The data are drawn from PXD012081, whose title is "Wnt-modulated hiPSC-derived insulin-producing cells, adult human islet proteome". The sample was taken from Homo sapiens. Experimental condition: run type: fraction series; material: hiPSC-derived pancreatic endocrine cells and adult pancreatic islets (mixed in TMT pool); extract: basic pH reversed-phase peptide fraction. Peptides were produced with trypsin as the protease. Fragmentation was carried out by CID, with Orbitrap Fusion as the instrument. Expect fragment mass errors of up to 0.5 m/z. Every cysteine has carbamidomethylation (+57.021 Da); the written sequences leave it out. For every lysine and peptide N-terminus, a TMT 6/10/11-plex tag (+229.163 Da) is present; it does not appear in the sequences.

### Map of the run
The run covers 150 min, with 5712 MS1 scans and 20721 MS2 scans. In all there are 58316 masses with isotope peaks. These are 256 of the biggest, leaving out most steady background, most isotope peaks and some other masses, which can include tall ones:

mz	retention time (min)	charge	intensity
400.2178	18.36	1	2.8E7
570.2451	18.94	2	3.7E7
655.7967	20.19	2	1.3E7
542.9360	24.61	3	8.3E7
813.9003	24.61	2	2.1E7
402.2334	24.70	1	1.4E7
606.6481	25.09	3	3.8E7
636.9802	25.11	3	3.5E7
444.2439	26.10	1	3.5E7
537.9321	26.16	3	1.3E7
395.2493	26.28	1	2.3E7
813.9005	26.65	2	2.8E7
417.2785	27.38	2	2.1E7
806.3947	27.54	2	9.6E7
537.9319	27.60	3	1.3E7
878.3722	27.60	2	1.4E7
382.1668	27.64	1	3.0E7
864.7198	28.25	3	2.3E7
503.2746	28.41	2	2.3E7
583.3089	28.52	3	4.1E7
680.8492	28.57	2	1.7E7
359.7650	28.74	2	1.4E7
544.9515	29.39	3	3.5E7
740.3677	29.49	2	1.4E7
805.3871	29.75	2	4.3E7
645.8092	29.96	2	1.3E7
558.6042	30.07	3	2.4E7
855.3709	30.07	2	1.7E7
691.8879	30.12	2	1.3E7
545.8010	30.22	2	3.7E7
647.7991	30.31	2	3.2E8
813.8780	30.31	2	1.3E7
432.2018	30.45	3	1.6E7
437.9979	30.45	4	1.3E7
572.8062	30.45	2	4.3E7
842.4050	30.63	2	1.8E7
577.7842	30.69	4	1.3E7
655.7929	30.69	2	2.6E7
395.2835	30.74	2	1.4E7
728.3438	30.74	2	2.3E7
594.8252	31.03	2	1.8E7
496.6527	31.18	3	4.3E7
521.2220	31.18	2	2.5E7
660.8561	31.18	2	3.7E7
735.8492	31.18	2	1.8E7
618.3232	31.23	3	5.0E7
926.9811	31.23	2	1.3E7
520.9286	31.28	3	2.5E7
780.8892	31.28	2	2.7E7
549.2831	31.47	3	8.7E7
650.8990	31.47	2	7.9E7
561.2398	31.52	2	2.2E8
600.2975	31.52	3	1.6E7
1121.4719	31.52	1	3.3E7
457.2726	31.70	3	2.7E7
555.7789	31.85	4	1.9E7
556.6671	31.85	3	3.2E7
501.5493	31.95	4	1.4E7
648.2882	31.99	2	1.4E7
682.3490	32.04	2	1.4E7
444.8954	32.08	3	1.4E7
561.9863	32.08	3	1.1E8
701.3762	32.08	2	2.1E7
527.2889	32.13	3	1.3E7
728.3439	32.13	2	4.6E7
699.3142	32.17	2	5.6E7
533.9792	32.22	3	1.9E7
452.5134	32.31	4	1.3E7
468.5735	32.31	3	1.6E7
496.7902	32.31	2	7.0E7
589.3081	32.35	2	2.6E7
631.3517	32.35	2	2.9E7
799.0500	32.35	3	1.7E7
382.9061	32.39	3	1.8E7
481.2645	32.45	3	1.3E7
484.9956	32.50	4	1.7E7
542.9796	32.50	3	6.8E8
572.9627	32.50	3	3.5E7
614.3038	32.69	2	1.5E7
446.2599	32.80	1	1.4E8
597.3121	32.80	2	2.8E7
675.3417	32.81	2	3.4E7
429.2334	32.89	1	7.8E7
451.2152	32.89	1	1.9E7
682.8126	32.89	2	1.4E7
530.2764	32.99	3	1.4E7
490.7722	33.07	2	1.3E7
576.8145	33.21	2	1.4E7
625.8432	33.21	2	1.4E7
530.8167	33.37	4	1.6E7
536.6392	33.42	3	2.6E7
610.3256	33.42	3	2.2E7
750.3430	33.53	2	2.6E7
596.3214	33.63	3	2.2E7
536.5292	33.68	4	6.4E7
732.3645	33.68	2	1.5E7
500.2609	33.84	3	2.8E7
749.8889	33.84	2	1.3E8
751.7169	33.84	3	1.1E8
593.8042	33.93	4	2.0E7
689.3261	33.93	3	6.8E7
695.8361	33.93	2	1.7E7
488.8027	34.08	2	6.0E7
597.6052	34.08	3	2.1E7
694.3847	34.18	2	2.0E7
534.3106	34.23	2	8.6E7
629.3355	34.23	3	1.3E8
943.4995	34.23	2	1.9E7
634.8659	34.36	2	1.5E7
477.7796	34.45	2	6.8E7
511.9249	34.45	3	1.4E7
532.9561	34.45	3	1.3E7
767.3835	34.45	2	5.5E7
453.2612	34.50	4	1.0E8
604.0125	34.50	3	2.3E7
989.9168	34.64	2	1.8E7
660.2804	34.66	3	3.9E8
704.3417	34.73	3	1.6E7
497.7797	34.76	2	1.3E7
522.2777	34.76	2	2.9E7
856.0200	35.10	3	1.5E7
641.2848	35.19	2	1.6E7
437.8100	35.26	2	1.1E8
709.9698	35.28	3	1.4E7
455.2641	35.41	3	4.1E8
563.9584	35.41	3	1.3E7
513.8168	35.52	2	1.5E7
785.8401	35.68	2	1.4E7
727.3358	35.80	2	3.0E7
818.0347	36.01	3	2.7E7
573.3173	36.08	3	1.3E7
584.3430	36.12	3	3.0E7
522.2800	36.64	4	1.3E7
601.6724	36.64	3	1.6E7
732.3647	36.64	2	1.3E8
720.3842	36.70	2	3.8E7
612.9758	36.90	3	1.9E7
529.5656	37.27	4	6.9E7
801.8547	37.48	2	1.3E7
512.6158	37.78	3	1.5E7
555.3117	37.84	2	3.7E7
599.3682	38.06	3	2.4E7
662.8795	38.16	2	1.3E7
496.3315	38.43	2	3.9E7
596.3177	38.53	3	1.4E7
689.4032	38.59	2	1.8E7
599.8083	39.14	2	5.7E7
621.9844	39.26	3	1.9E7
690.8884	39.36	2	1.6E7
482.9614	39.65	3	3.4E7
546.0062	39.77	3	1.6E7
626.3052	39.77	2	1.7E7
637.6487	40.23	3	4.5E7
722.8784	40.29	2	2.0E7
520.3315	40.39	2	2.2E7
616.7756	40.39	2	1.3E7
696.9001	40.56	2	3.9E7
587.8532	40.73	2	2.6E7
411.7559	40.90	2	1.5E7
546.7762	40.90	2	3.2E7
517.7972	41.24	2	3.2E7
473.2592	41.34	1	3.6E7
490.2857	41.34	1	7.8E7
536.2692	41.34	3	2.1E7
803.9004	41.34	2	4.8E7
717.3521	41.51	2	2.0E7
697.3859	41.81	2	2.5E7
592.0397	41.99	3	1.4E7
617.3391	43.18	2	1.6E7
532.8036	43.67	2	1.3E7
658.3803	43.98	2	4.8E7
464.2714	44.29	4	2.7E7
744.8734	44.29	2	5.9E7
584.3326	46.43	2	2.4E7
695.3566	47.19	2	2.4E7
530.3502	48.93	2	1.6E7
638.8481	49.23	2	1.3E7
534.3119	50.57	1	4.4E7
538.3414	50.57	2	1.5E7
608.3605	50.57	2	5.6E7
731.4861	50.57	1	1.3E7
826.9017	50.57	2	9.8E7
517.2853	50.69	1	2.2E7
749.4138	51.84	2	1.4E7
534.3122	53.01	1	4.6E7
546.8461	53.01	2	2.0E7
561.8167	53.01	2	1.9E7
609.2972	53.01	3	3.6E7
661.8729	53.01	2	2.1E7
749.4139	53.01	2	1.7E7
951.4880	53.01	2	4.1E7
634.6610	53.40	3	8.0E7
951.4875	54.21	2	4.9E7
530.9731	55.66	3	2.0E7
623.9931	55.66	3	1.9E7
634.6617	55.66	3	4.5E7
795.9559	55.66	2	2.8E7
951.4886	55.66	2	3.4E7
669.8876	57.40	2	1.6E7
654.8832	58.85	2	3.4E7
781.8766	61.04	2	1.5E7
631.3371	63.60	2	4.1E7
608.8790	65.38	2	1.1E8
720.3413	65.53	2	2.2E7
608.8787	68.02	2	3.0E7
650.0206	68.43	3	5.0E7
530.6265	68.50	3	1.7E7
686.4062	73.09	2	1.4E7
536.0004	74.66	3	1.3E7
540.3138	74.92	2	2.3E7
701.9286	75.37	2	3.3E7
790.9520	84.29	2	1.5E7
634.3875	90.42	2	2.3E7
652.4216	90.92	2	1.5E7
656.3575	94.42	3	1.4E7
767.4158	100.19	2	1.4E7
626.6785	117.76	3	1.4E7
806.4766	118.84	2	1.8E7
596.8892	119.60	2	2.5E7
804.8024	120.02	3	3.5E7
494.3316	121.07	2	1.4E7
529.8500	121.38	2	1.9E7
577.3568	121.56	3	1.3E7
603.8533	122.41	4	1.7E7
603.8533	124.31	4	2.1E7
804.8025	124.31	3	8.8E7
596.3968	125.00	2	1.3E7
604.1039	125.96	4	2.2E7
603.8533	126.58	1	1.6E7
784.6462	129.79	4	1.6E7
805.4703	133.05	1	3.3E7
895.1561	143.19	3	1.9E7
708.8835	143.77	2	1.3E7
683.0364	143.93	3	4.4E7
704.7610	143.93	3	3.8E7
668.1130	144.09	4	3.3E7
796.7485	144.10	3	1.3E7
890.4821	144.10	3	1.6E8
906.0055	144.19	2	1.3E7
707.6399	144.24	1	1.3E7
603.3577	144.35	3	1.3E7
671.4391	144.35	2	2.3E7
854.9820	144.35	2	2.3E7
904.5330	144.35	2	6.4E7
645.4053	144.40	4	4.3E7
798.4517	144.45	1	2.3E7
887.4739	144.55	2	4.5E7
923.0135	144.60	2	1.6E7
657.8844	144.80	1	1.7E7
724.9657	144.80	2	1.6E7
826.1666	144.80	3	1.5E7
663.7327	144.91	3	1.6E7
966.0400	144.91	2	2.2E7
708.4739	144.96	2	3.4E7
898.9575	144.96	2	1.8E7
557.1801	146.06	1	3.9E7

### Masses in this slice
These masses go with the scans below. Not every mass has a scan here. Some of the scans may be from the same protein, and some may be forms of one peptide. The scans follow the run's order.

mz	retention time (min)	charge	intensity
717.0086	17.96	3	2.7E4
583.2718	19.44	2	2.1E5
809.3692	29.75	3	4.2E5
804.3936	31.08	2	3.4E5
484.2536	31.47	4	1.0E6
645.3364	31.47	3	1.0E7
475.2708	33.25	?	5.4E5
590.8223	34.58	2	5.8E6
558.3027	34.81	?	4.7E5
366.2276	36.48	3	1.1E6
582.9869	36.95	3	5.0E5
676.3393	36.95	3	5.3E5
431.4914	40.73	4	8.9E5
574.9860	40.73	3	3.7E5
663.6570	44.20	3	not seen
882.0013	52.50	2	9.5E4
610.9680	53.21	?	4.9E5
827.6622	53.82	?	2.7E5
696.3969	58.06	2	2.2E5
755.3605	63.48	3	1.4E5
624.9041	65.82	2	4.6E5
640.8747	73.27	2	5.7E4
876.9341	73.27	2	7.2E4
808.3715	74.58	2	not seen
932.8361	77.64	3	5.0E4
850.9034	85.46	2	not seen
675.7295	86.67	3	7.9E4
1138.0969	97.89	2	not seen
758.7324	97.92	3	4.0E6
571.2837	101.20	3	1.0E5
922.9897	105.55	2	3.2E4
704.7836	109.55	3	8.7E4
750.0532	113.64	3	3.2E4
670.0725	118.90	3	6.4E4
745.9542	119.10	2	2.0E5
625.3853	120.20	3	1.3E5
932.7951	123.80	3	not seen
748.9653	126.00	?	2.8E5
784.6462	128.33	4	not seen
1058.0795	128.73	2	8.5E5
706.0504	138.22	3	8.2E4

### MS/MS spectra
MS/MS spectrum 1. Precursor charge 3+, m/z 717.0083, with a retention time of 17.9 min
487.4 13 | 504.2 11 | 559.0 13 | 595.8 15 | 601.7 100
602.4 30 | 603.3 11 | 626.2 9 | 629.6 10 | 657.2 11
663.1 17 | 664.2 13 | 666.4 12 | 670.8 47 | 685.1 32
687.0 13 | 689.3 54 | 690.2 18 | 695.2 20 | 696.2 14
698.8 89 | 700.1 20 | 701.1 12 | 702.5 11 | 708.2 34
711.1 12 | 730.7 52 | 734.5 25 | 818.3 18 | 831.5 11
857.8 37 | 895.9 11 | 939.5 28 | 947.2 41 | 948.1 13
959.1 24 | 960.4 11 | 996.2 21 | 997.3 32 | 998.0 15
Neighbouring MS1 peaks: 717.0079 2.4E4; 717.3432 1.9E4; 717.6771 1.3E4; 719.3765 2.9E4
Ions assigned: 601.7 y10++ | 666.4 y11++ +E | 730.7 y12++ +E | 689.3 b4 | 818.3 b5 +E | 947.2 b6 +E | 595.8 b8++ +SR | 708.2 b10++ +PQ | 857.8 b13++ +NAN | 939.5 b14++ +Y | 711.1 parent-H2O+++ | 690.2 b4 iso1 | 948.1 b6 iso1
Shortlist:
#1 QESDEESRPQNANYPR | 99%
Source protein: Transcription intermediary factor 1-alpha (TRIM24, O15164)

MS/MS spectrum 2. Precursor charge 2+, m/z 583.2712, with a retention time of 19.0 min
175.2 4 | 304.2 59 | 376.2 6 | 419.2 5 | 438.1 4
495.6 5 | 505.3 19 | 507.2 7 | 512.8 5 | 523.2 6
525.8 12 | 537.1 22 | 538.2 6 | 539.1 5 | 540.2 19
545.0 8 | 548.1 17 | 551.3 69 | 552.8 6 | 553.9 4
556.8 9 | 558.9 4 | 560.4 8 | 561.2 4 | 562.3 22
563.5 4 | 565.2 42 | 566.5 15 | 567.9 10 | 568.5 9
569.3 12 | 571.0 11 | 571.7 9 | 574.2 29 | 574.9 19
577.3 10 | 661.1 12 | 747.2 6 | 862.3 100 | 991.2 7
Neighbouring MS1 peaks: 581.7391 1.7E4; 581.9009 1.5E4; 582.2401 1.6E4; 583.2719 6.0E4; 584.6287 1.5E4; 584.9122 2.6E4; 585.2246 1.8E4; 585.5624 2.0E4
Ions assigned: 175.2 y1 +R | 304.2 y2 +E | 419.2 y3 +D | 548.1 y4 +E | 661.1 y5 +L | 505.3 b2 +CD | 747.2 b4 +LE | 862.3 b5 +D | 991.2 b6 +E | 574.2 parent-H2O++
Shortlist:
#1 CDLEDER | 99%
Source protein: Ras-related protein Rab-3D (RAB3D, O95716) (or a close relative)

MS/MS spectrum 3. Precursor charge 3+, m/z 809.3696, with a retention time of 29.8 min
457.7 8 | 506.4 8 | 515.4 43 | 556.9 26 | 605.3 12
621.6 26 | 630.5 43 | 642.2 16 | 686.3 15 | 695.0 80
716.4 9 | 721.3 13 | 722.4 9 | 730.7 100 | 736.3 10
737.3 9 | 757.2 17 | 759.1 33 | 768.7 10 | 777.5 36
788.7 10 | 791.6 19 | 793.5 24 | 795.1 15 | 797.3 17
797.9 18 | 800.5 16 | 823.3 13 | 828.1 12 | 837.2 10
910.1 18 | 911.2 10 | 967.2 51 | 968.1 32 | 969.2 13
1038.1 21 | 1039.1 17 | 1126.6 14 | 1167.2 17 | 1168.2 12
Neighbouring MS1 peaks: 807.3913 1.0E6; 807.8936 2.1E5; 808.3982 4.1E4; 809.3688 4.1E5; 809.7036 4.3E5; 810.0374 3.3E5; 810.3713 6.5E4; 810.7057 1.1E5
Ions assigned: 605.3 y5 | 736.3 y6 +M | 823.3 y7 +S | 910.1 y8 +S | 967.2 y9 +G | 1038.1 y10 +A | 1167.2 y11 +E | 642.2 b4 | 457.7 b7++ +SGQ | 515.4 b8++ +D | 630.5 b10++ +TE | 695.0 b11++ +E | 730.7 b12++ +A | 759.1 b13++ +G | 1126.6 b20++ | 968.1 y9 iso1 | 1039.1 y10 iso1 | 1168.2 y11 iso1
Shortlist:
#1 STSHSGQDTEEAGSSMSTLER | 99%
Source protein: Netrin receptor DCC (DCC, P43146)

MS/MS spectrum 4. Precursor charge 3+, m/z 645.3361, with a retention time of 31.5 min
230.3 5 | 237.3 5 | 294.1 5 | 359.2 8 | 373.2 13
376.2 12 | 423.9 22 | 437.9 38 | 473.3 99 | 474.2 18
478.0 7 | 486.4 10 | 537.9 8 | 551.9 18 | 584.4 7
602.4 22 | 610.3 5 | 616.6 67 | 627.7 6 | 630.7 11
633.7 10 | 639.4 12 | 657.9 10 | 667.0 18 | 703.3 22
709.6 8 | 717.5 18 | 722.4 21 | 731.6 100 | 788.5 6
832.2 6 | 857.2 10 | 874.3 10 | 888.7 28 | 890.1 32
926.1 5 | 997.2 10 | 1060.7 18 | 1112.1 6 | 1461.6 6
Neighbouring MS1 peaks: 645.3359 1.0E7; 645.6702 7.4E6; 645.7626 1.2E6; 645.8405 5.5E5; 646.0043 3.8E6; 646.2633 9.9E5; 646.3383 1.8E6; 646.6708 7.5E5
Ions assigned: 376.2 y1 +K | 473.3 y2 +P | 237.3 y2++ | 602.4 y3 +E | 703.3 y4 +T | 832.2 y5 +E | 1060.7 y7 +PM | 788.5 y11++ | 359.2 b1 +E | 373.2 b4++ +RTE | 874.3 b5 +E | 437.9 b5++ | 486.4 b6++ +P | 551.9 b7++ +M | 616.6 b8++ +E | 667.0 b9++ +T | 1461.6 b10 +E | 731.6 b10++ | 584.4 y3-H2O | 657.9 b9-H2O++ | 722.4 b10-H2O++ | 717.5 a4 | 639.4 parent-H2O+++ | 474.2 y2 iso1
Shortlist:
#1 ERTEEPMETEPK | 99%
Source protein: Chromodomain-helicase-DNA-binding protein 4 (CHD4, Q14839)

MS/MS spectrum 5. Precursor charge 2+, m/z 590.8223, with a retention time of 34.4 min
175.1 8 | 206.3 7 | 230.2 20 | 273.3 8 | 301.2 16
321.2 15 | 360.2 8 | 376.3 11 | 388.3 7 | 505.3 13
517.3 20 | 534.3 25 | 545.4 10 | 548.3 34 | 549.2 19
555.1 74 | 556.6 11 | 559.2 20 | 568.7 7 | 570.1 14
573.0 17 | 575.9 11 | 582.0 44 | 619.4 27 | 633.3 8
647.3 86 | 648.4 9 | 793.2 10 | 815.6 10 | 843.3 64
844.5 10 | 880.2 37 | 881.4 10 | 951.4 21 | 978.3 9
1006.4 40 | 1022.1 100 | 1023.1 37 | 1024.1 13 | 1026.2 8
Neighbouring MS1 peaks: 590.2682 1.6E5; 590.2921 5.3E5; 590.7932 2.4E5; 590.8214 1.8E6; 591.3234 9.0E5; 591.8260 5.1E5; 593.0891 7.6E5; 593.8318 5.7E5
Ions assigned: 175.1 y1 +R | 534.3 y4 +PVY | 633.3 y5 +V | 793.2 y6 +C | 880.2 y7 +S | 301.2 b1 +A | 388.3 b2 +S | 548.3 b3 +C | 647.3 b4 +V | 843.3 b6 +PV | 1006.4 b7 +Y | 321.2 y2-NH3 | 517.3 y4-NH3 | 273.3 a1 | 360.2 a2 | 582.0 parent-H2O++ | 648.4 b4 iso1 | 881.4 y7 iso1
Shortlist:
#1 ASCVPVYR | 99%
Source protein: Sarcosine dehydrogenase, mitochondrial (SARDH, Q9UL12)

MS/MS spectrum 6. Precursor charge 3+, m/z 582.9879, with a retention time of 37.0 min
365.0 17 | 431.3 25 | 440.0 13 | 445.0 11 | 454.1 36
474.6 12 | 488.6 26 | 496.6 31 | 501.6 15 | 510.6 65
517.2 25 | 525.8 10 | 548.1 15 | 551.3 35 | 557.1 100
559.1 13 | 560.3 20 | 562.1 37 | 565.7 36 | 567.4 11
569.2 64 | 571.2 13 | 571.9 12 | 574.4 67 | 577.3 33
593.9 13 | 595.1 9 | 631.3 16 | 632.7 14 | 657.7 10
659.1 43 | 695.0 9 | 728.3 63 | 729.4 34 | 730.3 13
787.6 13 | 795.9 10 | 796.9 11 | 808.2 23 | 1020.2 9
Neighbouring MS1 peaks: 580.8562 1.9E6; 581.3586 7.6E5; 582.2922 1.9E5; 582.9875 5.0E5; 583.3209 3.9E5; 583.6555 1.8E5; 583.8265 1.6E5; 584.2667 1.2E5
Ions assigned: 431.3 y4 | 560.3 y5 +E | 631.3 y6 +A | 728.3 y7 +P | 365.0 y7++ | 454.1 b6++ | 510.6 b7++ +L | 559.1 b8++ +P | 659.1 b10++ +AE | 577.3 parent-H2O+++ | 729.4 y7 iso1
Shortlist:
#1 RFQGSTLPAEAANR | 90%
Source protein: Trafficking protein particle complex subunit 9 (TRAPPC9, Q96Q05)

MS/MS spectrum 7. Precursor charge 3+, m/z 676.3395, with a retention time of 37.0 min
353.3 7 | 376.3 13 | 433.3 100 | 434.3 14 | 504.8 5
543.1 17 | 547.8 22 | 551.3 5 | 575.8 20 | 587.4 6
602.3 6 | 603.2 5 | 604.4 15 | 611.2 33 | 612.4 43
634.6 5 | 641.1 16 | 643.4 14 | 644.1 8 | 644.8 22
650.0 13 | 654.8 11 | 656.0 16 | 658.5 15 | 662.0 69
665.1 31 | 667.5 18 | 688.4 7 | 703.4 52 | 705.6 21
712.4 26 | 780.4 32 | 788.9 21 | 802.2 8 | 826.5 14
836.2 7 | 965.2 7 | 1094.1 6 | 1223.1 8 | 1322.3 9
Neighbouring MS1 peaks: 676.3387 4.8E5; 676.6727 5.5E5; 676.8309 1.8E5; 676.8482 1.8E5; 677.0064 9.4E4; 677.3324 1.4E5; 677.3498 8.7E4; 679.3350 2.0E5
Ions assigned: none made
Shortlist: unassigned

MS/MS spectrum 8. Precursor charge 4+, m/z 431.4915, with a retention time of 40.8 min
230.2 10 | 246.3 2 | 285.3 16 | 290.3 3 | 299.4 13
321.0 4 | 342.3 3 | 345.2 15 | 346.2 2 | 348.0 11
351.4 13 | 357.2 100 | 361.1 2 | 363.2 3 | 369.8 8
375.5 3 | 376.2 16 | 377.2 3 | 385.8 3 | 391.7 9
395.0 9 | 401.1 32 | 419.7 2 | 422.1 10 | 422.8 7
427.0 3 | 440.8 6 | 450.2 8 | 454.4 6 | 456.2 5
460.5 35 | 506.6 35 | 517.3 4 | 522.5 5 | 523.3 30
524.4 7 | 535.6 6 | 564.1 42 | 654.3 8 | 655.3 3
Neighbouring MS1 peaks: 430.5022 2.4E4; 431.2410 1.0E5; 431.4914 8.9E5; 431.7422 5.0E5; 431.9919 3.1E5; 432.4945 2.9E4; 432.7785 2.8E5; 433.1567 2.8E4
Ions assigned: 376.2 y1 +K | 523.3 y2 +F | 654.3 y3 +M | 506.6 y4++ +K | 564.1 y5++ +D | 422.1 y6+++ +H | 460.5 y7+++ +D | 345.2 b1 +D | 299.4 b3++ +DH | 401.1 b6+++ +DKM | 450.2 b7+++ +F | 377.2 y1 iso1 | 524.4 y2 iso1 | 655.3 y3 iso1
Shortlist:
#1 DDHDKMFK | 99%
Source protein: Proteasome subunit beta type-2 (PSMB2, P49721)

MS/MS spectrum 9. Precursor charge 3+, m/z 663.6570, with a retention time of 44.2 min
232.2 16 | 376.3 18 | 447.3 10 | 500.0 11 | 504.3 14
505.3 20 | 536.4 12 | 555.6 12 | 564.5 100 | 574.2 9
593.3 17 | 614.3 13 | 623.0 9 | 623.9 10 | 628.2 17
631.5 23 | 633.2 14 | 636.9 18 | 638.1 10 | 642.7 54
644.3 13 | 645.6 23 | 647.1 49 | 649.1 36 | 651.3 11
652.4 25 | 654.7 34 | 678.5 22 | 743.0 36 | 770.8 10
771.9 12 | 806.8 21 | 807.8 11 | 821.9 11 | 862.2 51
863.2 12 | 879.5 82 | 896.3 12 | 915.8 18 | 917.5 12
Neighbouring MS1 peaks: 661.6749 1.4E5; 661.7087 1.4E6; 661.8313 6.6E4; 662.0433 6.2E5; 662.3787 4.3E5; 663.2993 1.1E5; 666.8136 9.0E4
Ions assigned: 232.2 y2 +GR | 644.3 y6 | 500.0 y9++ +RVV | 564.5 y10++ +E | 743.0 y13++ +LED | 505.3 b2 +CD | 862.2 b5 +LED | 574.2 b7++ +ER | 623.9 b8++ +V | 821.9 b12++ | 879.5 b13++ +D | 863.2 b5 iso1
Shortlist:
#1 CDLEDERVVPAEDGR | 99%
Source protein: Ras-related protein Rab-3D (RAB3D, O95716)

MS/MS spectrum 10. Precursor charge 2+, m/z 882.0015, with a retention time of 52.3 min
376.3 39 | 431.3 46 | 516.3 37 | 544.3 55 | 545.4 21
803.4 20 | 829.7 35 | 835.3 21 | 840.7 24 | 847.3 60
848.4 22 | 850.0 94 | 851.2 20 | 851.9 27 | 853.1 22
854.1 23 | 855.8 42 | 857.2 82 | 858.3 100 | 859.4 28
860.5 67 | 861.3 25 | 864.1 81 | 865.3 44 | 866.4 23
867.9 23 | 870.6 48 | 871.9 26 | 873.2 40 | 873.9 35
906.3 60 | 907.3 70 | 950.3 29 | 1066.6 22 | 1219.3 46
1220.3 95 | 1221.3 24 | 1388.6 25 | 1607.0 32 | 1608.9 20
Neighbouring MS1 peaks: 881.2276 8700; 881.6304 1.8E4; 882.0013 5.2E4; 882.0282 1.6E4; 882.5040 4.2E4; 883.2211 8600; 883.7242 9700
Ions assigned: 376.3 y1 +K | 835.3 y6 | 906.3 y7 +A | 1219.3 y10 +PTD | 431.3 b2 +SN | 544.3 b3 +L | 857.2 b6 +PTD | 516.3 a3 | 873.2 parent-H2O++ | 873.9 parent-NH3++ | 545.4 b3 iso1
Shortlist:
#1 SNLPTDASTTAVK | 90%
Source protein: Phosphatidylinositol 3,4,5-trisphosphate-dependent Rac exchanger 1 protein (PREX1, Q8TCU6)

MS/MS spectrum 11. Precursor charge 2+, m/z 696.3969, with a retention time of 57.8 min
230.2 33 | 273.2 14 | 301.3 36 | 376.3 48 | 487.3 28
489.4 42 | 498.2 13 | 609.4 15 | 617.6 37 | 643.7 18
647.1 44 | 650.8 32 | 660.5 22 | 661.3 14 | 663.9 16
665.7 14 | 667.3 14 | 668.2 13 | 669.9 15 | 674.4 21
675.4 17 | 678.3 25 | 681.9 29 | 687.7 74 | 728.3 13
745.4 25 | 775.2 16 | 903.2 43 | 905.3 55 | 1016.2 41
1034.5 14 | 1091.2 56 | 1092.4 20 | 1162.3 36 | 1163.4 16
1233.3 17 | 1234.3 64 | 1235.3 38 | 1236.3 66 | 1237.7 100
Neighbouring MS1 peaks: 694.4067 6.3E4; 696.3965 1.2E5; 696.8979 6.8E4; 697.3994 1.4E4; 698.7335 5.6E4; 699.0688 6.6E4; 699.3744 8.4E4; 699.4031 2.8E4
Ions assigned: 376.3 y1 +K | 489.4 y2 +L | 617.6 y3 +Q | 745.4 y4 +Q | 905.3 y5 +C | 1091.2 y6 +W | 301.3 b1 +A | 487.3 b2 +W | 647.1 b3 +C | 775.2 b4 +Q | 903.2 b5 +Q | 728.3 y4-NH3 | 273.2 a1 | 687.7 parent-H2O++ | 1092.4 y6 iso1
Shortlist:
#1 AWCQQLK | 99%
Source protein: Developmental pluripotency-associated protein 4 (DPPA4, Q7L190)

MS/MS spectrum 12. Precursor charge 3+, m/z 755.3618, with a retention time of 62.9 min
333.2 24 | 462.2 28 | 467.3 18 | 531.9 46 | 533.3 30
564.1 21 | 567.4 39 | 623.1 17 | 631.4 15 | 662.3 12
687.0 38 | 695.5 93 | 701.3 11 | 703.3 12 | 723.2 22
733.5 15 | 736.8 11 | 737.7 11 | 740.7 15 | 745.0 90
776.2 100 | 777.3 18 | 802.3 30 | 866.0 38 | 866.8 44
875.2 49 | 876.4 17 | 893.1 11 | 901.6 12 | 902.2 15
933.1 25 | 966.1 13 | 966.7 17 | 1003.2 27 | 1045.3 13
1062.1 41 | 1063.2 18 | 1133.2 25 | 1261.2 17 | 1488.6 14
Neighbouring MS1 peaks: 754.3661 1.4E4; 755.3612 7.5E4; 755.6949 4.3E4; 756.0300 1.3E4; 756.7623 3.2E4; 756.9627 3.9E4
Ions assigned: 462.2 y4 | 533.3 y5 +A | 662.3 y6 +E | 776.2 y7 +N | 875.2 y8 +V | 1003.2 y9 +Q | 687.0 b4 | 933.1 b6 +DM | 1062.1 b7 +E | 1133.2 b8 +A | 1261.2 b9 +Q | 631.4 b9++ | 695.5 b10++ +Q | 1488.6 b11 +V | 745.0 b11++ | 866.8 b13++ +NE | 902.2 b14++ +A | 966.7 b15++ +E | 723.2 y13-NH3++ or y13-H2O++ | 802.3 b5 or b12++ | 1045.3 b17++ or b7-NH3 | 777.3 y7 iso1 | 1063.2 b7 iso1
Shortlist:
#1 SELQDMEAQQVNEAESAR | 99%
Source protein: Golgin subfamily A member 5 (GOLGA5, Q8TBA6)

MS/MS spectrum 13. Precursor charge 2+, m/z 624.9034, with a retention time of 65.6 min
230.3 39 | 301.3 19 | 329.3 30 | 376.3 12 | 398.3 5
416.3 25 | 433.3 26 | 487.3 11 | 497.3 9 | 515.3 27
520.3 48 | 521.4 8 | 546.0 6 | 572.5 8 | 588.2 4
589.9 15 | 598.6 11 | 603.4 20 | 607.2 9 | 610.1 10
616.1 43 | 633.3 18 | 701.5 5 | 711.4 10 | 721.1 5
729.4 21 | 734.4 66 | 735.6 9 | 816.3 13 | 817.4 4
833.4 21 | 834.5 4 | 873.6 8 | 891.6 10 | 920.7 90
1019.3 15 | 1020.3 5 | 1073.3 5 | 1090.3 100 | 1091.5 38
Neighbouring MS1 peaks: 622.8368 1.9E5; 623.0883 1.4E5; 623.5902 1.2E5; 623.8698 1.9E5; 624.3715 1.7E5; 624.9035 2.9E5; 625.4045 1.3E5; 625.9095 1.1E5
Ions assigned: 376.3 y1 +K | 433.3 y2 +G | 520.3 y3 +S | 633.3 y4 +L | 734.4 y5 +T | 833.4 y6 +V | 920.7 y7 +S | 329.3 b1 +V | 416.3 b2 +S | 515.3 b3 +V | 729.4 b5 +TL | 816.3 b6 +S | 873.6 b7 +G | 398.3 b2-H2O | 497.3 b3-H2O | 598.6 b4-H2O | 711.4 b5-H2O | 301.3 a1 | 487.3 a3 | 701.5 a5 | 616.1 parent-H2O++ | 521.4 y3 iso1 | 817.4 b6 iso1 | 834.5 y6 iso1
Shortlist:
#1 VSVTLSGK | 99%
Source protein: Pancreatic triacylglycerol lipase (PNLIP, P16233)

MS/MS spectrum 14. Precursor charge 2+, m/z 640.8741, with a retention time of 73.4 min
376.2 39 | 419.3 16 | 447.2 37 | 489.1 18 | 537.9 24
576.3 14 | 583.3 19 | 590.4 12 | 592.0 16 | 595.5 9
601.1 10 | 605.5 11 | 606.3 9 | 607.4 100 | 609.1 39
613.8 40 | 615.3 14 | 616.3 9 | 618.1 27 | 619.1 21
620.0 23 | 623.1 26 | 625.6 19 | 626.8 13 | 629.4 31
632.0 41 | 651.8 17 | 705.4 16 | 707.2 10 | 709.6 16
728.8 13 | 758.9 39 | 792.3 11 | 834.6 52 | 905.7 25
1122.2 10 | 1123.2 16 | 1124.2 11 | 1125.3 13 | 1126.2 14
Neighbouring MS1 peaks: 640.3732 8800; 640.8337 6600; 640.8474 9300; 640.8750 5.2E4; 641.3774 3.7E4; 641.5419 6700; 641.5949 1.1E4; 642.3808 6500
Ions assigned: 376.2 y1 +K | 590.4 y3 +TI | 834.6 y5 +PF | 447.2 b2 +GC | 792.3 b5 +PFT | 905.7 b6 +I | 419.3 a2 | 489.1 y2 or y6-H2O++ | 632.0 parent-H2O++
Shortlist:
#1 GCPFTIK | 90%
Source protein: E3 ubiquitin-protein ligase TRAF7 (TRAF7, Q6Q0C0)

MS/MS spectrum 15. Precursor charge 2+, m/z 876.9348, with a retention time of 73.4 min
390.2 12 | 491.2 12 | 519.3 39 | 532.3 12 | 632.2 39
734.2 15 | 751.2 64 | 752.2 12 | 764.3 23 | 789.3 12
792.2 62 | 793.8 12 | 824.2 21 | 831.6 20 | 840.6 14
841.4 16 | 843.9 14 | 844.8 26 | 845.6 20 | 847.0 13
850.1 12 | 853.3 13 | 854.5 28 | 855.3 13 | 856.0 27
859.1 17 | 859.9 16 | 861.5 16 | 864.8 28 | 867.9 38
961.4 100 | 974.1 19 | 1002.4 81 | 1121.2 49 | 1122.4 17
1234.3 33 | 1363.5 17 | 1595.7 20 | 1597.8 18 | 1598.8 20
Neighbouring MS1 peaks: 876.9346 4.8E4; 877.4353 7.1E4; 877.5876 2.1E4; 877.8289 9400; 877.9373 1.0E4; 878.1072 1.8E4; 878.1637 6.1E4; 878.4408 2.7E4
Ions assigned: 751.2 y7 | 961.4 y9 +PL | 1121.2 y10 +C | 1234.3 y11 +L | 1363.5 y12 +E | 390.2 b1 +C | 519.3 b2 +E | 632.2 b3 +L | 792.2 b4 +C | 1002.4 b6 +PL | 734.2 y7-NH3 | 491.2 a2 | 764.3 a4 | 867.9 parent-H2O++ | 752.2 y7 iso1 | 1122.4 y10 iso1
Shortlist:
#1 CELCPLPGTSAYR | 99%
Source protein: Fibrillin-3 (FBN3, Q75N90)

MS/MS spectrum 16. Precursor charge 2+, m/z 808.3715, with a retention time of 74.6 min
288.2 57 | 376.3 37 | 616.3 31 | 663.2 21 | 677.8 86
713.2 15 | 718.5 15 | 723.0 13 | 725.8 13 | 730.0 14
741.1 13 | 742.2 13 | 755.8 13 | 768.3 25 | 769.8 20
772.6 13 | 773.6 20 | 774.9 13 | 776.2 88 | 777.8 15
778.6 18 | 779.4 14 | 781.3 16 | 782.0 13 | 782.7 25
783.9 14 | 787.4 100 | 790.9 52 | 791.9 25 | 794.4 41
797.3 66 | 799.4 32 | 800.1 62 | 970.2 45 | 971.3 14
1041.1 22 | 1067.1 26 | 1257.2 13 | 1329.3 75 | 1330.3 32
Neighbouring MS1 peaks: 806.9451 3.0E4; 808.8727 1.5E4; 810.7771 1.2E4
Ions assigned: none made
Shortlist: not identified

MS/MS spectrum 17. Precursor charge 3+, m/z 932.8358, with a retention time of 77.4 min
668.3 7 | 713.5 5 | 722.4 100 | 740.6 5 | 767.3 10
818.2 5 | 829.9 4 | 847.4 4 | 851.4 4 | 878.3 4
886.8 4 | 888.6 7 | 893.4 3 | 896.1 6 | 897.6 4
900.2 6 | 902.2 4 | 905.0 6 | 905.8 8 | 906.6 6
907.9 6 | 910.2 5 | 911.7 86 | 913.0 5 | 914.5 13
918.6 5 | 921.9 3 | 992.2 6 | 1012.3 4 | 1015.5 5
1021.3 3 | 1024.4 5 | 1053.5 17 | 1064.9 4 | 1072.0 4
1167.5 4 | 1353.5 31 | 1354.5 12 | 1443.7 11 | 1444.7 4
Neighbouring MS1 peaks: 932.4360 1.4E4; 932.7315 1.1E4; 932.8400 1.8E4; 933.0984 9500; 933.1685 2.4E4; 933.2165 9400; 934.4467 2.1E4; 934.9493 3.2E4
Ions assigned: 1443.7 y12 | 722.4 y12++ | 829.9 y14++ +SQ | 886.8 y15++ +N | 1015.5 y17++ +EQ | 1064.9 y18++ +V | 668.3 b4 | 767.3 b5 +V | 1024.4 b7 +EQ | 1353.5 b10 +NSQ | 1167.5 b20++ | 1354.5 b10 iso1 | 1444.7 y12 iso1
Shortlist:
#1 QNPVVEQNSQPPSGLSSNQLSK | 90%
Source protein: Transcription intermediary factor 1-alpha (TRIM24, O15164)

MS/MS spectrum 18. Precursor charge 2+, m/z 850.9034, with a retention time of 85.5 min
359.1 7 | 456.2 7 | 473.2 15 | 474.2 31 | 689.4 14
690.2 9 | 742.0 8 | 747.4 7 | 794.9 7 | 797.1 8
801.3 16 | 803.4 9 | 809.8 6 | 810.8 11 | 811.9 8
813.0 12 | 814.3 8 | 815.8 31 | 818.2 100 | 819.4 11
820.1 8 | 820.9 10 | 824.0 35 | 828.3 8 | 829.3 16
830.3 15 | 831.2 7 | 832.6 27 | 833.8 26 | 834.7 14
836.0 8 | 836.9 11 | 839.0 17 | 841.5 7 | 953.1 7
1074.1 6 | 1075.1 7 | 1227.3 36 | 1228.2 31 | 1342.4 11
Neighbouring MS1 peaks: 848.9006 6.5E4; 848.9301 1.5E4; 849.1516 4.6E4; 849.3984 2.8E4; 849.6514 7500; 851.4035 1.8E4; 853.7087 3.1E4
Ions assigned: 473.2 y4 | 1227.3 y10 | 474.2 b2 +EN[Deamidated] | 820.1 b5-NH3 | 1342.4 y11 or b9 | 1228.2 y10 iso1
Shortlist:
#1 EN[Deamidated]EFSFEDNAIR | 50%
#2 ENEFSFEDN[Deamidated]AIR | 5%
The peaks do not settle the modification site.
Source protein: Chromodomain-helicase-DNA-binding protein 4 (CHD4, Q14839) (or a close relative), if the peptide is right

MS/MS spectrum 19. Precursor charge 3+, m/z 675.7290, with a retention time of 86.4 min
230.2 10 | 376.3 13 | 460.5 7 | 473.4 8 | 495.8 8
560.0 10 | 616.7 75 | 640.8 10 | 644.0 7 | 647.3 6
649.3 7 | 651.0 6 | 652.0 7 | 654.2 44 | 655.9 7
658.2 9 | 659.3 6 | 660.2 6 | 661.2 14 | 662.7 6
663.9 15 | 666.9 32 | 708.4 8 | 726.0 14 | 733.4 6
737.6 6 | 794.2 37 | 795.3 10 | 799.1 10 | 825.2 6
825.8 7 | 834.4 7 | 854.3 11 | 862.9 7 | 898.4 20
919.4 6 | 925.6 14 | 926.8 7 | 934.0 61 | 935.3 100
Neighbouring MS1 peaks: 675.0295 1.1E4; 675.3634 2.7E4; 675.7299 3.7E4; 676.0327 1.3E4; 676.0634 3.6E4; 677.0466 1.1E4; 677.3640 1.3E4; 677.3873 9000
Ions assigned: 376.3 y1 +K | 733.4 y2 +K | 460.5 y3++ +W | 495.8 y4++ +A | 560.0 y5++ +Q | 616.7 y6++ +I | 799.1 y9++ +SYD | 862.9 y10++ +Q | 794.2 b5 | 661.2 b4-H2O | 795.3 b5 iso1
Shortlist:
#1 AQSYDIQAWKK | 99%
Source protein: PH-interacting protein (PHIP, Q8WWQ0)

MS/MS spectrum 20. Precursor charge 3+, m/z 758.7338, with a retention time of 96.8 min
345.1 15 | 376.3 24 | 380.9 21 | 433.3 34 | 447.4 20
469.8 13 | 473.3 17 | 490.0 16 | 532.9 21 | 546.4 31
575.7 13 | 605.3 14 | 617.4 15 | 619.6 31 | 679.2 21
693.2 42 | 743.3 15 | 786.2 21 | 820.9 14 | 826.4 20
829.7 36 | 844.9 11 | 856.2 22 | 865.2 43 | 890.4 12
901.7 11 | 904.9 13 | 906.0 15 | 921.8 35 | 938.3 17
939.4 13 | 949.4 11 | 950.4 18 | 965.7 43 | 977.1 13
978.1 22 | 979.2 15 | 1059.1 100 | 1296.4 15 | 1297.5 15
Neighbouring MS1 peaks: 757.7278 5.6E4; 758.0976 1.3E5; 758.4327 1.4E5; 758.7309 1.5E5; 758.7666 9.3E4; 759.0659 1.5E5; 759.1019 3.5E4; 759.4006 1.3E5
Ions assigned: 376.3 y1 +K | 433.3 y2 +G | 546.4 y3 +L | 617.4 y4 +A | 890.4 y7 +EGS | 965.7 y16++ | 345.1 b1 +D | 380.9 b5++ | 619.6 b9++ | 693.2 b10++ +F | 786.2 b12++ +EG | 829.7 b13++ +S | 865.2 b14++ +A | 950.4 b16++ +LG | 856.2 b14-H2O++ | 743.3 b5-NH3 or y6-H2O | 921.8 b15++ or y15++
Shortlist:
#1 DSGRDYVSQFEGSALGK | 99%
Source protein: Apolipoprotein A-I (APOA1, P02647)

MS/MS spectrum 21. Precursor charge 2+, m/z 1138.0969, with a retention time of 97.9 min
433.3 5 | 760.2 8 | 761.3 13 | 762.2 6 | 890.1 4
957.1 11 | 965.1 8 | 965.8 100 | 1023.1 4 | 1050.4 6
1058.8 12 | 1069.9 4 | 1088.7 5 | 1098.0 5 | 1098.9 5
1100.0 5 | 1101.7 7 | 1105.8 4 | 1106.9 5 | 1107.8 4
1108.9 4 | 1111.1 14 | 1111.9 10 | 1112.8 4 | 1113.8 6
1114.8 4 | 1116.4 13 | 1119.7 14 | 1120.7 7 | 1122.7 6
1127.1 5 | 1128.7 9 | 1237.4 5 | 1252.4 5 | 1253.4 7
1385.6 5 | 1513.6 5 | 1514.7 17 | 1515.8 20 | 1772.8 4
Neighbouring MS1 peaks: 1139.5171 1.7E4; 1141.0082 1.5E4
Ions assigned: 433.3 y2 +GK | 761.3 y6 | 1252.4 y10 | 1514.7 y12 +YV | 965.8 y16++ | 760.2 b5 | 1237.4 b9 | 1513.6 b11 +FE | 1128.7 parent-H2O++ | 762.2 y6 iso1
Shortlist:
#1 DSGRDYVSQFEGSALGK selected as M+1 | 65%
Source protein: Apolipoprotein A-I (APOA1, P02647), if the peptide is right

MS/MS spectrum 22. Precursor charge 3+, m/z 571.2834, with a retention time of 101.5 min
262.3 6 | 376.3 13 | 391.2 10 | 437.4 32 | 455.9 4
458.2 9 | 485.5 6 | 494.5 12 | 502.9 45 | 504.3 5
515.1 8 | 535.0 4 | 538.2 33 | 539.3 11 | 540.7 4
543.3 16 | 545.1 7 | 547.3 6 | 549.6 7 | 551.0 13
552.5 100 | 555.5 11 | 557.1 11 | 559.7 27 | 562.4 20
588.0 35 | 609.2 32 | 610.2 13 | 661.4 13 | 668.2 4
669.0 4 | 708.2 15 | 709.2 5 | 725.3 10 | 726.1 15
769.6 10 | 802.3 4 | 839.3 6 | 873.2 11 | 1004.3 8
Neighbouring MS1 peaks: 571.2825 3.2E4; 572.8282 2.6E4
Ions assigned: 391.2 y3 +ESR | 538.2 y4 +F | 609.2 y5 +A | 708.2 y6 +V | 839.3 y7 +M | 455.9 y8++ +A | 515.1 b3 +GMP | 802.3 b6 +TGE | 873.2 b7 +A | 437.4 b7++ | 1004.3 b8 +M | 502.9 b8++ | 552.5 b9++ +V | 588.0 b10++ +A | 661.4 b11++ +F | 726.1 b12++ +E | 769.6 b13++ +S | 543.3 b9-H2O++ | 539.3 y4 iso1 | 610.2 y5 iso1 | 709.2 y6 iso1
Shortlist:
#1 GMPTGEAMVAFESR | 99%
Source protein: RNA-binding protein 12 (RBM12, Q9NTZ6)

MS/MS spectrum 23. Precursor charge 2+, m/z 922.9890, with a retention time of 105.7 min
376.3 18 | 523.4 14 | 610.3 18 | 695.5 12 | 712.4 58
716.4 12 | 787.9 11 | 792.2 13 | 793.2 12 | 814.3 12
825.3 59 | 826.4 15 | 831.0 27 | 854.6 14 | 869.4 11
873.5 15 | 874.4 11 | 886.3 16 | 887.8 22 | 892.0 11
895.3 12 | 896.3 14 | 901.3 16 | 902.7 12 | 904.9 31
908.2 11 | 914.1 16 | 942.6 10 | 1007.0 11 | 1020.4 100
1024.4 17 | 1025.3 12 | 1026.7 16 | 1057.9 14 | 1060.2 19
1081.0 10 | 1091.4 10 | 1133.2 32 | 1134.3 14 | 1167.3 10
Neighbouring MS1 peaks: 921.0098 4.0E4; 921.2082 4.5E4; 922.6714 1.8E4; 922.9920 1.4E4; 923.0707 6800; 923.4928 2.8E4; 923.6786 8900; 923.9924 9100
Ions assigned: 712.4 y7 | 825.3 y8 +I | 1167.3 y11 +NLD | 792.2 b5 | 1020.4 b7 +LD | 1133.2 b8 +I | 914.1 parent-H2O++ | 826.4 y8 iso1 | 1134.3 b8 iso1
Shortlist:
#1 FETANLDIPPANASR | 90%
Source protein: RNA-binding protein 12 (RBM12, Q9NTZ6)

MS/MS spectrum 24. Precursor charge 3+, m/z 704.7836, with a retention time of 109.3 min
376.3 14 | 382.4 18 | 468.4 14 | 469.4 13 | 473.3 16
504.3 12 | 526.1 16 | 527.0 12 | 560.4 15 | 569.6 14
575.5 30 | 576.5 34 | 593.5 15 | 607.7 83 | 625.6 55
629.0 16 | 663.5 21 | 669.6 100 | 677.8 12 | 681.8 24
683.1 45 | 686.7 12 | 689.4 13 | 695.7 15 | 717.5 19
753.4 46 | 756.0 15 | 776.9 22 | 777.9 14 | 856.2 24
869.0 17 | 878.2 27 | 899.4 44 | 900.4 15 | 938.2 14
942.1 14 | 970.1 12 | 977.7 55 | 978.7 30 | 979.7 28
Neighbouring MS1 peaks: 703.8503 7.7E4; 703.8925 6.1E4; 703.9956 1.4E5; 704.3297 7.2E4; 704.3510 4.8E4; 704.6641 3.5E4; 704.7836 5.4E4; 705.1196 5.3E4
Ions assigned: 376.3 y1 +K | 560.4 y3 +IA | 689.4 y4 +E | 899.4 y6 +PL | 629.0 y7++ +K | 878.2 y12++ | 856.2 b6 | 607.7 b7++ +K | 776.9 b10++ +PLE | 869.0 b12++ or y12-H2O++ | 900.4 y6 iso1
Shortlist:
#1 QSIVQAKPLEIAK | 99%
Source protein: E3 ubiquitin-protein ligase listerin (LTN1, O94822)

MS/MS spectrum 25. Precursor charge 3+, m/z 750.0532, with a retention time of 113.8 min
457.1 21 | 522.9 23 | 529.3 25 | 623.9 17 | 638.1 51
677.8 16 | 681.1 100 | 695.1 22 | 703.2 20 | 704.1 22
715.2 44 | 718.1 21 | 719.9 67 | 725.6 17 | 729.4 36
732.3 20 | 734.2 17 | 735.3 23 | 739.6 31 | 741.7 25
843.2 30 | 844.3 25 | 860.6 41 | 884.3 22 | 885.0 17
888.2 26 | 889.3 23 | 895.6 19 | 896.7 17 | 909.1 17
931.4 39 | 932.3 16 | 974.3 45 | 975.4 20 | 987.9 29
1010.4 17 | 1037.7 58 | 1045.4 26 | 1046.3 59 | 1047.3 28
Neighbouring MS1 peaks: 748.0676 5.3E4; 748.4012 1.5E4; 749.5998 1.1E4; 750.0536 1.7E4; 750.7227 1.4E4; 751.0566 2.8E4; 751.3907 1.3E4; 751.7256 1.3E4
Ions assigned: 843.2 y7 | 681.1 y11++ | 860.6 y14++ +LMD | 529.3 b3 +AVE | 888.2 b6 +LMD | 522.9 b7++ +R | 638.1 b9++ +TE | 703.2 b10++ +M | 895.6 b13++ +PCQ | 931.4 b14++ +A | 987.9 b15++ +L | 1037.7 b16++ +V | 974.3 y8 or y16++
Shortlist:
#1 AVELMDRTEMPCQALVR | 99%
Source protein: Cytoskeleton-associated protein 5 (CKAP5, Q14008)

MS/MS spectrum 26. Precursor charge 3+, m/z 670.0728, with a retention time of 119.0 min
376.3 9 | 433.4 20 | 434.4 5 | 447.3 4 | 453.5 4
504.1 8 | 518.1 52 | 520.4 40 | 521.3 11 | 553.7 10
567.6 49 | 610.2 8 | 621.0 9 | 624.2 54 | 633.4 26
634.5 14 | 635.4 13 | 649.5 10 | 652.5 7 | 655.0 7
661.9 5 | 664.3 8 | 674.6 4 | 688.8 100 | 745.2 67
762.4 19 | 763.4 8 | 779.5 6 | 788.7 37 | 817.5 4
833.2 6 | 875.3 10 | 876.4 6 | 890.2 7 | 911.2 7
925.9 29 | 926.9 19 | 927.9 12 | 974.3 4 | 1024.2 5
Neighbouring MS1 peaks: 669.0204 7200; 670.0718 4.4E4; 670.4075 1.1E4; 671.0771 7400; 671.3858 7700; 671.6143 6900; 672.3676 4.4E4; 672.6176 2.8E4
Ions assigned: 376.3 y1 +K | 433.4 y2 +G | 520.4 y3 +S | 633.4 y4 +I | 762.4 y5 +E | 833.2 y11++ | 453.5 b4++ | 518.1 b5++ +E | 567.6 b6++ +V | 624.2 b7++ +L | 688.8 b8++ +E | 745.2 b9++ +I | 788.7 b10++ +S | 779.5 b10-H2O++ | 434.4 y2 iso1 | 521.3 y3 iso1 | 634.5 y4 iso1 | 763.4 y5 iso1
Shortlist:
#1 NKFGEVLEISGK | 99%
Source protein: Phosducin-like protein 3 (PDCL3, Q9H2J4)

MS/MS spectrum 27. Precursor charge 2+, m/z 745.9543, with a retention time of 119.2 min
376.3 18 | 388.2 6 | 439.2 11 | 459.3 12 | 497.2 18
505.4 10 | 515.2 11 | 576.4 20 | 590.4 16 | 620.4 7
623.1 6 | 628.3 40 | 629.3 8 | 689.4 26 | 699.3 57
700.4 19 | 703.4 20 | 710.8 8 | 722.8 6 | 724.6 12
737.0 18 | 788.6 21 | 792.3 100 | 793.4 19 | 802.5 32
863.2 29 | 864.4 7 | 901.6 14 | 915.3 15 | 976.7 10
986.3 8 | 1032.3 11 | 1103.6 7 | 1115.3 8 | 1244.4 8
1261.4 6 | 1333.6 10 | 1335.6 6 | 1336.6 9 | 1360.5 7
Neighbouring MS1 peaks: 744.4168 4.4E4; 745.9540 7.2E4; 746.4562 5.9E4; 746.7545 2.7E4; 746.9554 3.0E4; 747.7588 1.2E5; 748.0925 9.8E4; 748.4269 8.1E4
Ions assigned: 376.3 y1 +K | 505.4 y2 +E | 576.4 y3 +A | 689.4 y4 +L | 788.6 y5 +V | 901.6 y6 +L | 1103.6 y8 +AM | 388.2 b2 +SA | 459.3 b3 +A | 590.4 b4 +M | 703.4 b5 +L | 802.5 b6 +V | 737.0 parent-H2O++
Shortlist:
#1 SAAMLVLAEK | 99%
Source protein: Ribosome assembly protein METTL17, mitochondrial (METTL17, Q9H7H0)

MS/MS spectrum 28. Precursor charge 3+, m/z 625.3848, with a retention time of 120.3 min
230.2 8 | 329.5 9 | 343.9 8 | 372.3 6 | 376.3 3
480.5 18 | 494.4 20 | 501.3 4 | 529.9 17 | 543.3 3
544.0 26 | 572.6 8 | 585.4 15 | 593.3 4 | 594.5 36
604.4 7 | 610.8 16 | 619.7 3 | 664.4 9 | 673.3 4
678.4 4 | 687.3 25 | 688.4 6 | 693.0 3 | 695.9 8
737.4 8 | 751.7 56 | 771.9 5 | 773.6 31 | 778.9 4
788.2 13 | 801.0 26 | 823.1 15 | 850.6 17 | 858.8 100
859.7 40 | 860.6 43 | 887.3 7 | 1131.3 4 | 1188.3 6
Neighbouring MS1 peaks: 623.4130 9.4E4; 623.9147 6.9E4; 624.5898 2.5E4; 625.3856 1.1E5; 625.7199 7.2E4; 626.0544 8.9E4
Ions assigned: 501.3 y4 | 687.3 y5 +W | 788.2 y6 +T | 887.3 y7 +V | 773.6 y11++ | 343.9 b2++ +VK | 372.3 b3++ +G | 494.4 b5++ +PF | 544.0 b6++ +V | 751.7 b9++ +TWQ | 801.0 b10++ +V | 850.6 b11++ +V | 585.4 b7-H2O++ | 678.4 b8-H2O++ | 594.5 b7++ or y10++ | 688.4 y5 iso1
Shortlist:
#1 VKGPFVTWQVVR | 99%
Source protein: General transcription factor 3C polypeptide 1 (GTF3C1, Q12789)

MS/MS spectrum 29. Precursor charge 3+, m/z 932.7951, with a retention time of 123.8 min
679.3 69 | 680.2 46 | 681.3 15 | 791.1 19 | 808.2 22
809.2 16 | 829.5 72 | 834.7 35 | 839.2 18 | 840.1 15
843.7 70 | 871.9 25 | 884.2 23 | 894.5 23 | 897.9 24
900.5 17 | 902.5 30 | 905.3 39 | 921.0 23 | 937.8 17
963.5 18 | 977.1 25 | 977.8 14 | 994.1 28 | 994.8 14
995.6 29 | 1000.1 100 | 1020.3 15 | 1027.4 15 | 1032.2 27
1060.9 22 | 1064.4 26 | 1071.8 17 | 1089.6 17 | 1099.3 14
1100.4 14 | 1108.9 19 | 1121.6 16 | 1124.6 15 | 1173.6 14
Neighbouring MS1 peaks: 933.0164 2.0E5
Ions assigned: 808.2 y6 | 994.1 b16++ | 1100.4 b8-H2O
Shortlist:
#1 IMQDQSEGNSLQNQALQTFQER selected as M+2 | 55%
Source protein: Golgin subfamily A member 5 (GOLGA5, Q8TBA6), if the peptide is right

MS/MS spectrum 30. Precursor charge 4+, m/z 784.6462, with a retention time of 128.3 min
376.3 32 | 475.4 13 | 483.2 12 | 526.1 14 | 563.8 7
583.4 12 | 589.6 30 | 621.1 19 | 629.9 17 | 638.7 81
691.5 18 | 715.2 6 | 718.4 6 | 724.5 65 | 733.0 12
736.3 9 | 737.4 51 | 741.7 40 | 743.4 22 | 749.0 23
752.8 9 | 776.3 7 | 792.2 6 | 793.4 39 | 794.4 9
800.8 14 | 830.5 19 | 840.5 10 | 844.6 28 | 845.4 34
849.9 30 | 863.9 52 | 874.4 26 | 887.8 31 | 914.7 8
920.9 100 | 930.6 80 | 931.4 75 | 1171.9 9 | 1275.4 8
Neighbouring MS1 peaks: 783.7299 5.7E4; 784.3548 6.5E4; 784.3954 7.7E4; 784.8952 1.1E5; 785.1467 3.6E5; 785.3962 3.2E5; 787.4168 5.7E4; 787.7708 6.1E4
Ions assigned: 376.3 y1 +K | 475.4 y2 +V | 589.6 y4 +GG | 736.3 y5 +F | 638.7 y10++ | 629.9 b8++ | 874.4 b12++ | 583.4 b12+++ | 752.8 b16+++ | 800.8 b18+++ +GS | 849.9 b19+++ +F | 887.8 b21+++ +GG | 920.9 b22+++ +V | 718.4 y5-H2O
Shortlist:
#1 LMYEHNLQRTACNMTYGSFGGVK | 85%
Source protein: Protein PTHB1 (BBS9, Q3SYG4)

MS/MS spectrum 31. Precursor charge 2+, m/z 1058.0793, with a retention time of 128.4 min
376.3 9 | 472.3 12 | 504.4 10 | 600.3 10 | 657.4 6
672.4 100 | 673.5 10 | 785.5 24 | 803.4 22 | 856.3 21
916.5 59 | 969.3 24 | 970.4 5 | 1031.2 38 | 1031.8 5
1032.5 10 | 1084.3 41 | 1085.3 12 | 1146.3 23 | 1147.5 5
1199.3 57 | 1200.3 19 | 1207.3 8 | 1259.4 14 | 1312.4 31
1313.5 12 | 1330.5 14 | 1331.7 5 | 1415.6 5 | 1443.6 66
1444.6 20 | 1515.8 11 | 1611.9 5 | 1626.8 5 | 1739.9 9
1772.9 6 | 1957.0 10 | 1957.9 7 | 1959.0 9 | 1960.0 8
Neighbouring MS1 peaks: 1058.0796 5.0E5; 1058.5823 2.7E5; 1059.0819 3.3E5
Ions assigned: 376.3 y1 +K | 504.4 y2 +Q | 672.4 y4 +PA | 803.4 y5 +M | 916.5 y6 +L | 1031.2 y7 +D | 1146.3 y8 +D | 1259.4 y9 +I | 1330.5 y10 +A | 1515.8 y12 +GQ | 1772.9 y14 +EQ | 472.3 b2 +LE | 600.3 b3 +Q | 657.4 b4 +G | 785.5 b5 +Q | 856.3 b6 +A | 969.3 b7 +I | 1084.3 b8 +D | 1199.3 b9 +D | 1312.4 b10 +L | 1443.6 b11 +M | 1611.9 b13 +PA | 1739.9 b14 +Q | 1626.8 y13-NH3 | 1415.6 a11 | 673.5 y4 iso1 | 970.4 b7 iso1 | 1085.3 b8 iso1 | 1147.5 y8 iso1 | 1200.3 b9 iso1 | 1313.5 b10 iso1 | 1331.7 y10 iso1 | 1444.6 b11 iso1
Shortlist:
#1 LEQGQAIDDLMPAQK | 99%
Source protein: Creatine kinase B-type (CKB, P12277)

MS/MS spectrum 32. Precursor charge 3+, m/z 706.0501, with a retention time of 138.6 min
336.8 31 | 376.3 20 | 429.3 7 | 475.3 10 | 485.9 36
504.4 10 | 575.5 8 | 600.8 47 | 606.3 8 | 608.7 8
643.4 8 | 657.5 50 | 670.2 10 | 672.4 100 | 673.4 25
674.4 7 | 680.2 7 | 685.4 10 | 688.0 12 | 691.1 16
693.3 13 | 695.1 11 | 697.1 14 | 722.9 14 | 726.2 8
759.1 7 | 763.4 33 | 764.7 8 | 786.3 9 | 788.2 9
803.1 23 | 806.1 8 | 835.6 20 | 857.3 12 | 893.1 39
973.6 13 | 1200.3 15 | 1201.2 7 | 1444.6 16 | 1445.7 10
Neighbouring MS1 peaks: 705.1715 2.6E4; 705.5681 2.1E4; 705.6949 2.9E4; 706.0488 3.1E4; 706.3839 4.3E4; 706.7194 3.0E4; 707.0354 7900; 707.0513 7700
Relative to scan 31, the neutral mass is about 0.98 Da heavier. Recurring here: that scan's y1, y2 and y4.
Ions assigned: 376.3 y1 +K | 504.4 y2 +Q | 575.5 y3 +A | 672.4 y4 +P | 336.8 y4++ | 786.3 b5 | 857.3 b6 +A | 429.3 b6++ | 485.9 b7++ +I | 1200.3 b9 +DD | 600.8 b9++ | 657.5 b10++ +L | 1444.6 b11 +M | 722.9 b11++ | 673.4 y4 iso1 | 1201.2 b9 iso1 | 1445.7 b11 iso1
Shortlist:
#1 LEQ[Deamidated]GQAIDDLMPAQK | 90%
Source protein: Creatine kinase B-type (CKB, P12277)

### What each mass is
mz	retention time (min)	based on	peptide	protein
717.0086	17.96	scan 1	QESDEESRPQNANYPR	TRIM24
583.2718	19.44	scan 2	CDLEDER	RAB3D (or a close relative)
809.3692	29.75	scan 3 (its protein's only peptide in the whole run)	STSHSGQDTEEAGSSMSTLER	DCC (rests on one peptide)
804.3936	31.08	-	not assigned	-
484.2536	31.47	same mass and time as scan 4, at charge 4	ERTEEPMETEPK	CHD4
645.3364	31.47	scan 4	ERTEEPMETEPK	CHD4
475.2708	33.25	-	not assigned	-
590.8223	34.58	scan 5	ASCVPVYR	SARDH
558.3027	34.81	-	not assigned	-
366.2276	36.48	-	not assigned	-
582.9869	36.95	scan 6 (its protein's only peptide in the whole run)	RFQGSTLPAEAANR	TRAPPC9 (rests on one peptide)
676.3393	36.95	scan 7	not assigned	-
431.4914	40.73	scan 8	DDHDKMFK	PSMB2
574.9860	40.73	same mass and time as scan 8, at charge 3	DDHDKMFK	PSMB2
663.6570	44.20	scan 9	CDLEDERVVPAEDGR	RAB3D
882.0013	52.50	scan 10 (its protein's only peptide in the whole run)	SNLPTDASTTAVK	PREX1 (rests on one peptide)
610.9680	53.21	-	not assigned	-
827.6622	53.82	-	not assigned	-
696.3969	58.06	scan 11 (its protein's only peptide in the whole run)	AWCQQLK	DPPA4 (rests on one peptide)
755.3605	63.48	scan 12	SELQDMEAQQVNEAESAR	GOLGA5
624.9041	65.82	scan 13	VSVTLSGK	PNLIP
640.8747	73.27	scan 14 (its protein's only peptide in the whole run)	GCPFTIK	TRAF7 (rests on one peptide)
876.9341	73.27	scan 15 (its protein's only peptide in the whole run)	CELCPLPGTSAYR	FBN3 (rests on one peptide)
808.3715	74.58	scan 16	not assigned	-
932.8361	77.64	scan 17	QNPVVEQNSQPPSGLSSNQLSK	TRIM24
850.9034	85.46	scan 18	EN[Deamidated]EFSFEDNAIR (uncertain)	CHD4 (or a close relative), if the peptide is right
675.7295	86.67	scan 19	AQSYDIQAWKK	PHIP
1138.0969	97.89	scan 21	DSGRDYVSQFEGSALGK selected as M+1 (uncertain)	APOA1, if the peptide is right
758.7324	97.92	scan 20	DSGRDYVSQFEGSALGK	APOA1
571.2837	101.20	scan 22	GMPTGEAMVAFESR	RBM12
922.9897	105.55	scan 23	FETANLDIPPANASR	RBM12
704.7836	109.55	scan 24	QSIVQAKPLEIAK	LTN1
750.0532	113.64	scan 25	AVELMDRTEMPCQALVR	CKAP5
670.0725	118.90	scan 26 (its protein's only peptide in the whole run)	NKFGEVLEISGK	PDCL3 (rests on one peptide)
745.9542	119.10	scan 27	SAAMLVLAEK	METTL17
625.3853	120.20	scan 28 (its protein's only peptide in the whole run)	VKGPFVTWQVVR	GTF3C1 (rests on one peptide)
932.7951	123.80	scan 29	IMQDQSEGNSLQNQALQTFQER selected as M+2 (uncertain)	GOLGA5, if the peptide is right
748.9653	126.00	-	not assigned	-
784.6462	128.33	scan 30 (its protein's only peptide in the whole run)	LMYEHNLQRTACNMTYGSFGGVK	BBS9 (rests on one peptide)
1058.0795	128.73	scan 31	LEQGQAIDDLMPAQK	CKB
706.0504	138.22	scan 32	LEQ[Deamidated]GQAIDDLMPAQK	CKB

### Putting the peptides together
- Scans 1 and 17: 2 peptides of Transcription intermediary factor 1-alpha (TRIM24, O15164). These scans cover residues 437-458 and 742-757 of its 1050 residues.
- Scans 2 and 9: 2 peptides of Ras-related protein Rab-3D (RAB3D, O95716). These scans cover residues 137-151 of its 219 residues. 1 of the peptides could also come from a close relative.
- Scans 22 and 23: 2 peptides of RNA-binding protein 12 (RBM12, Q9NTZ6). These scans cover residues 90-104 and 894-907 of its 932 residues.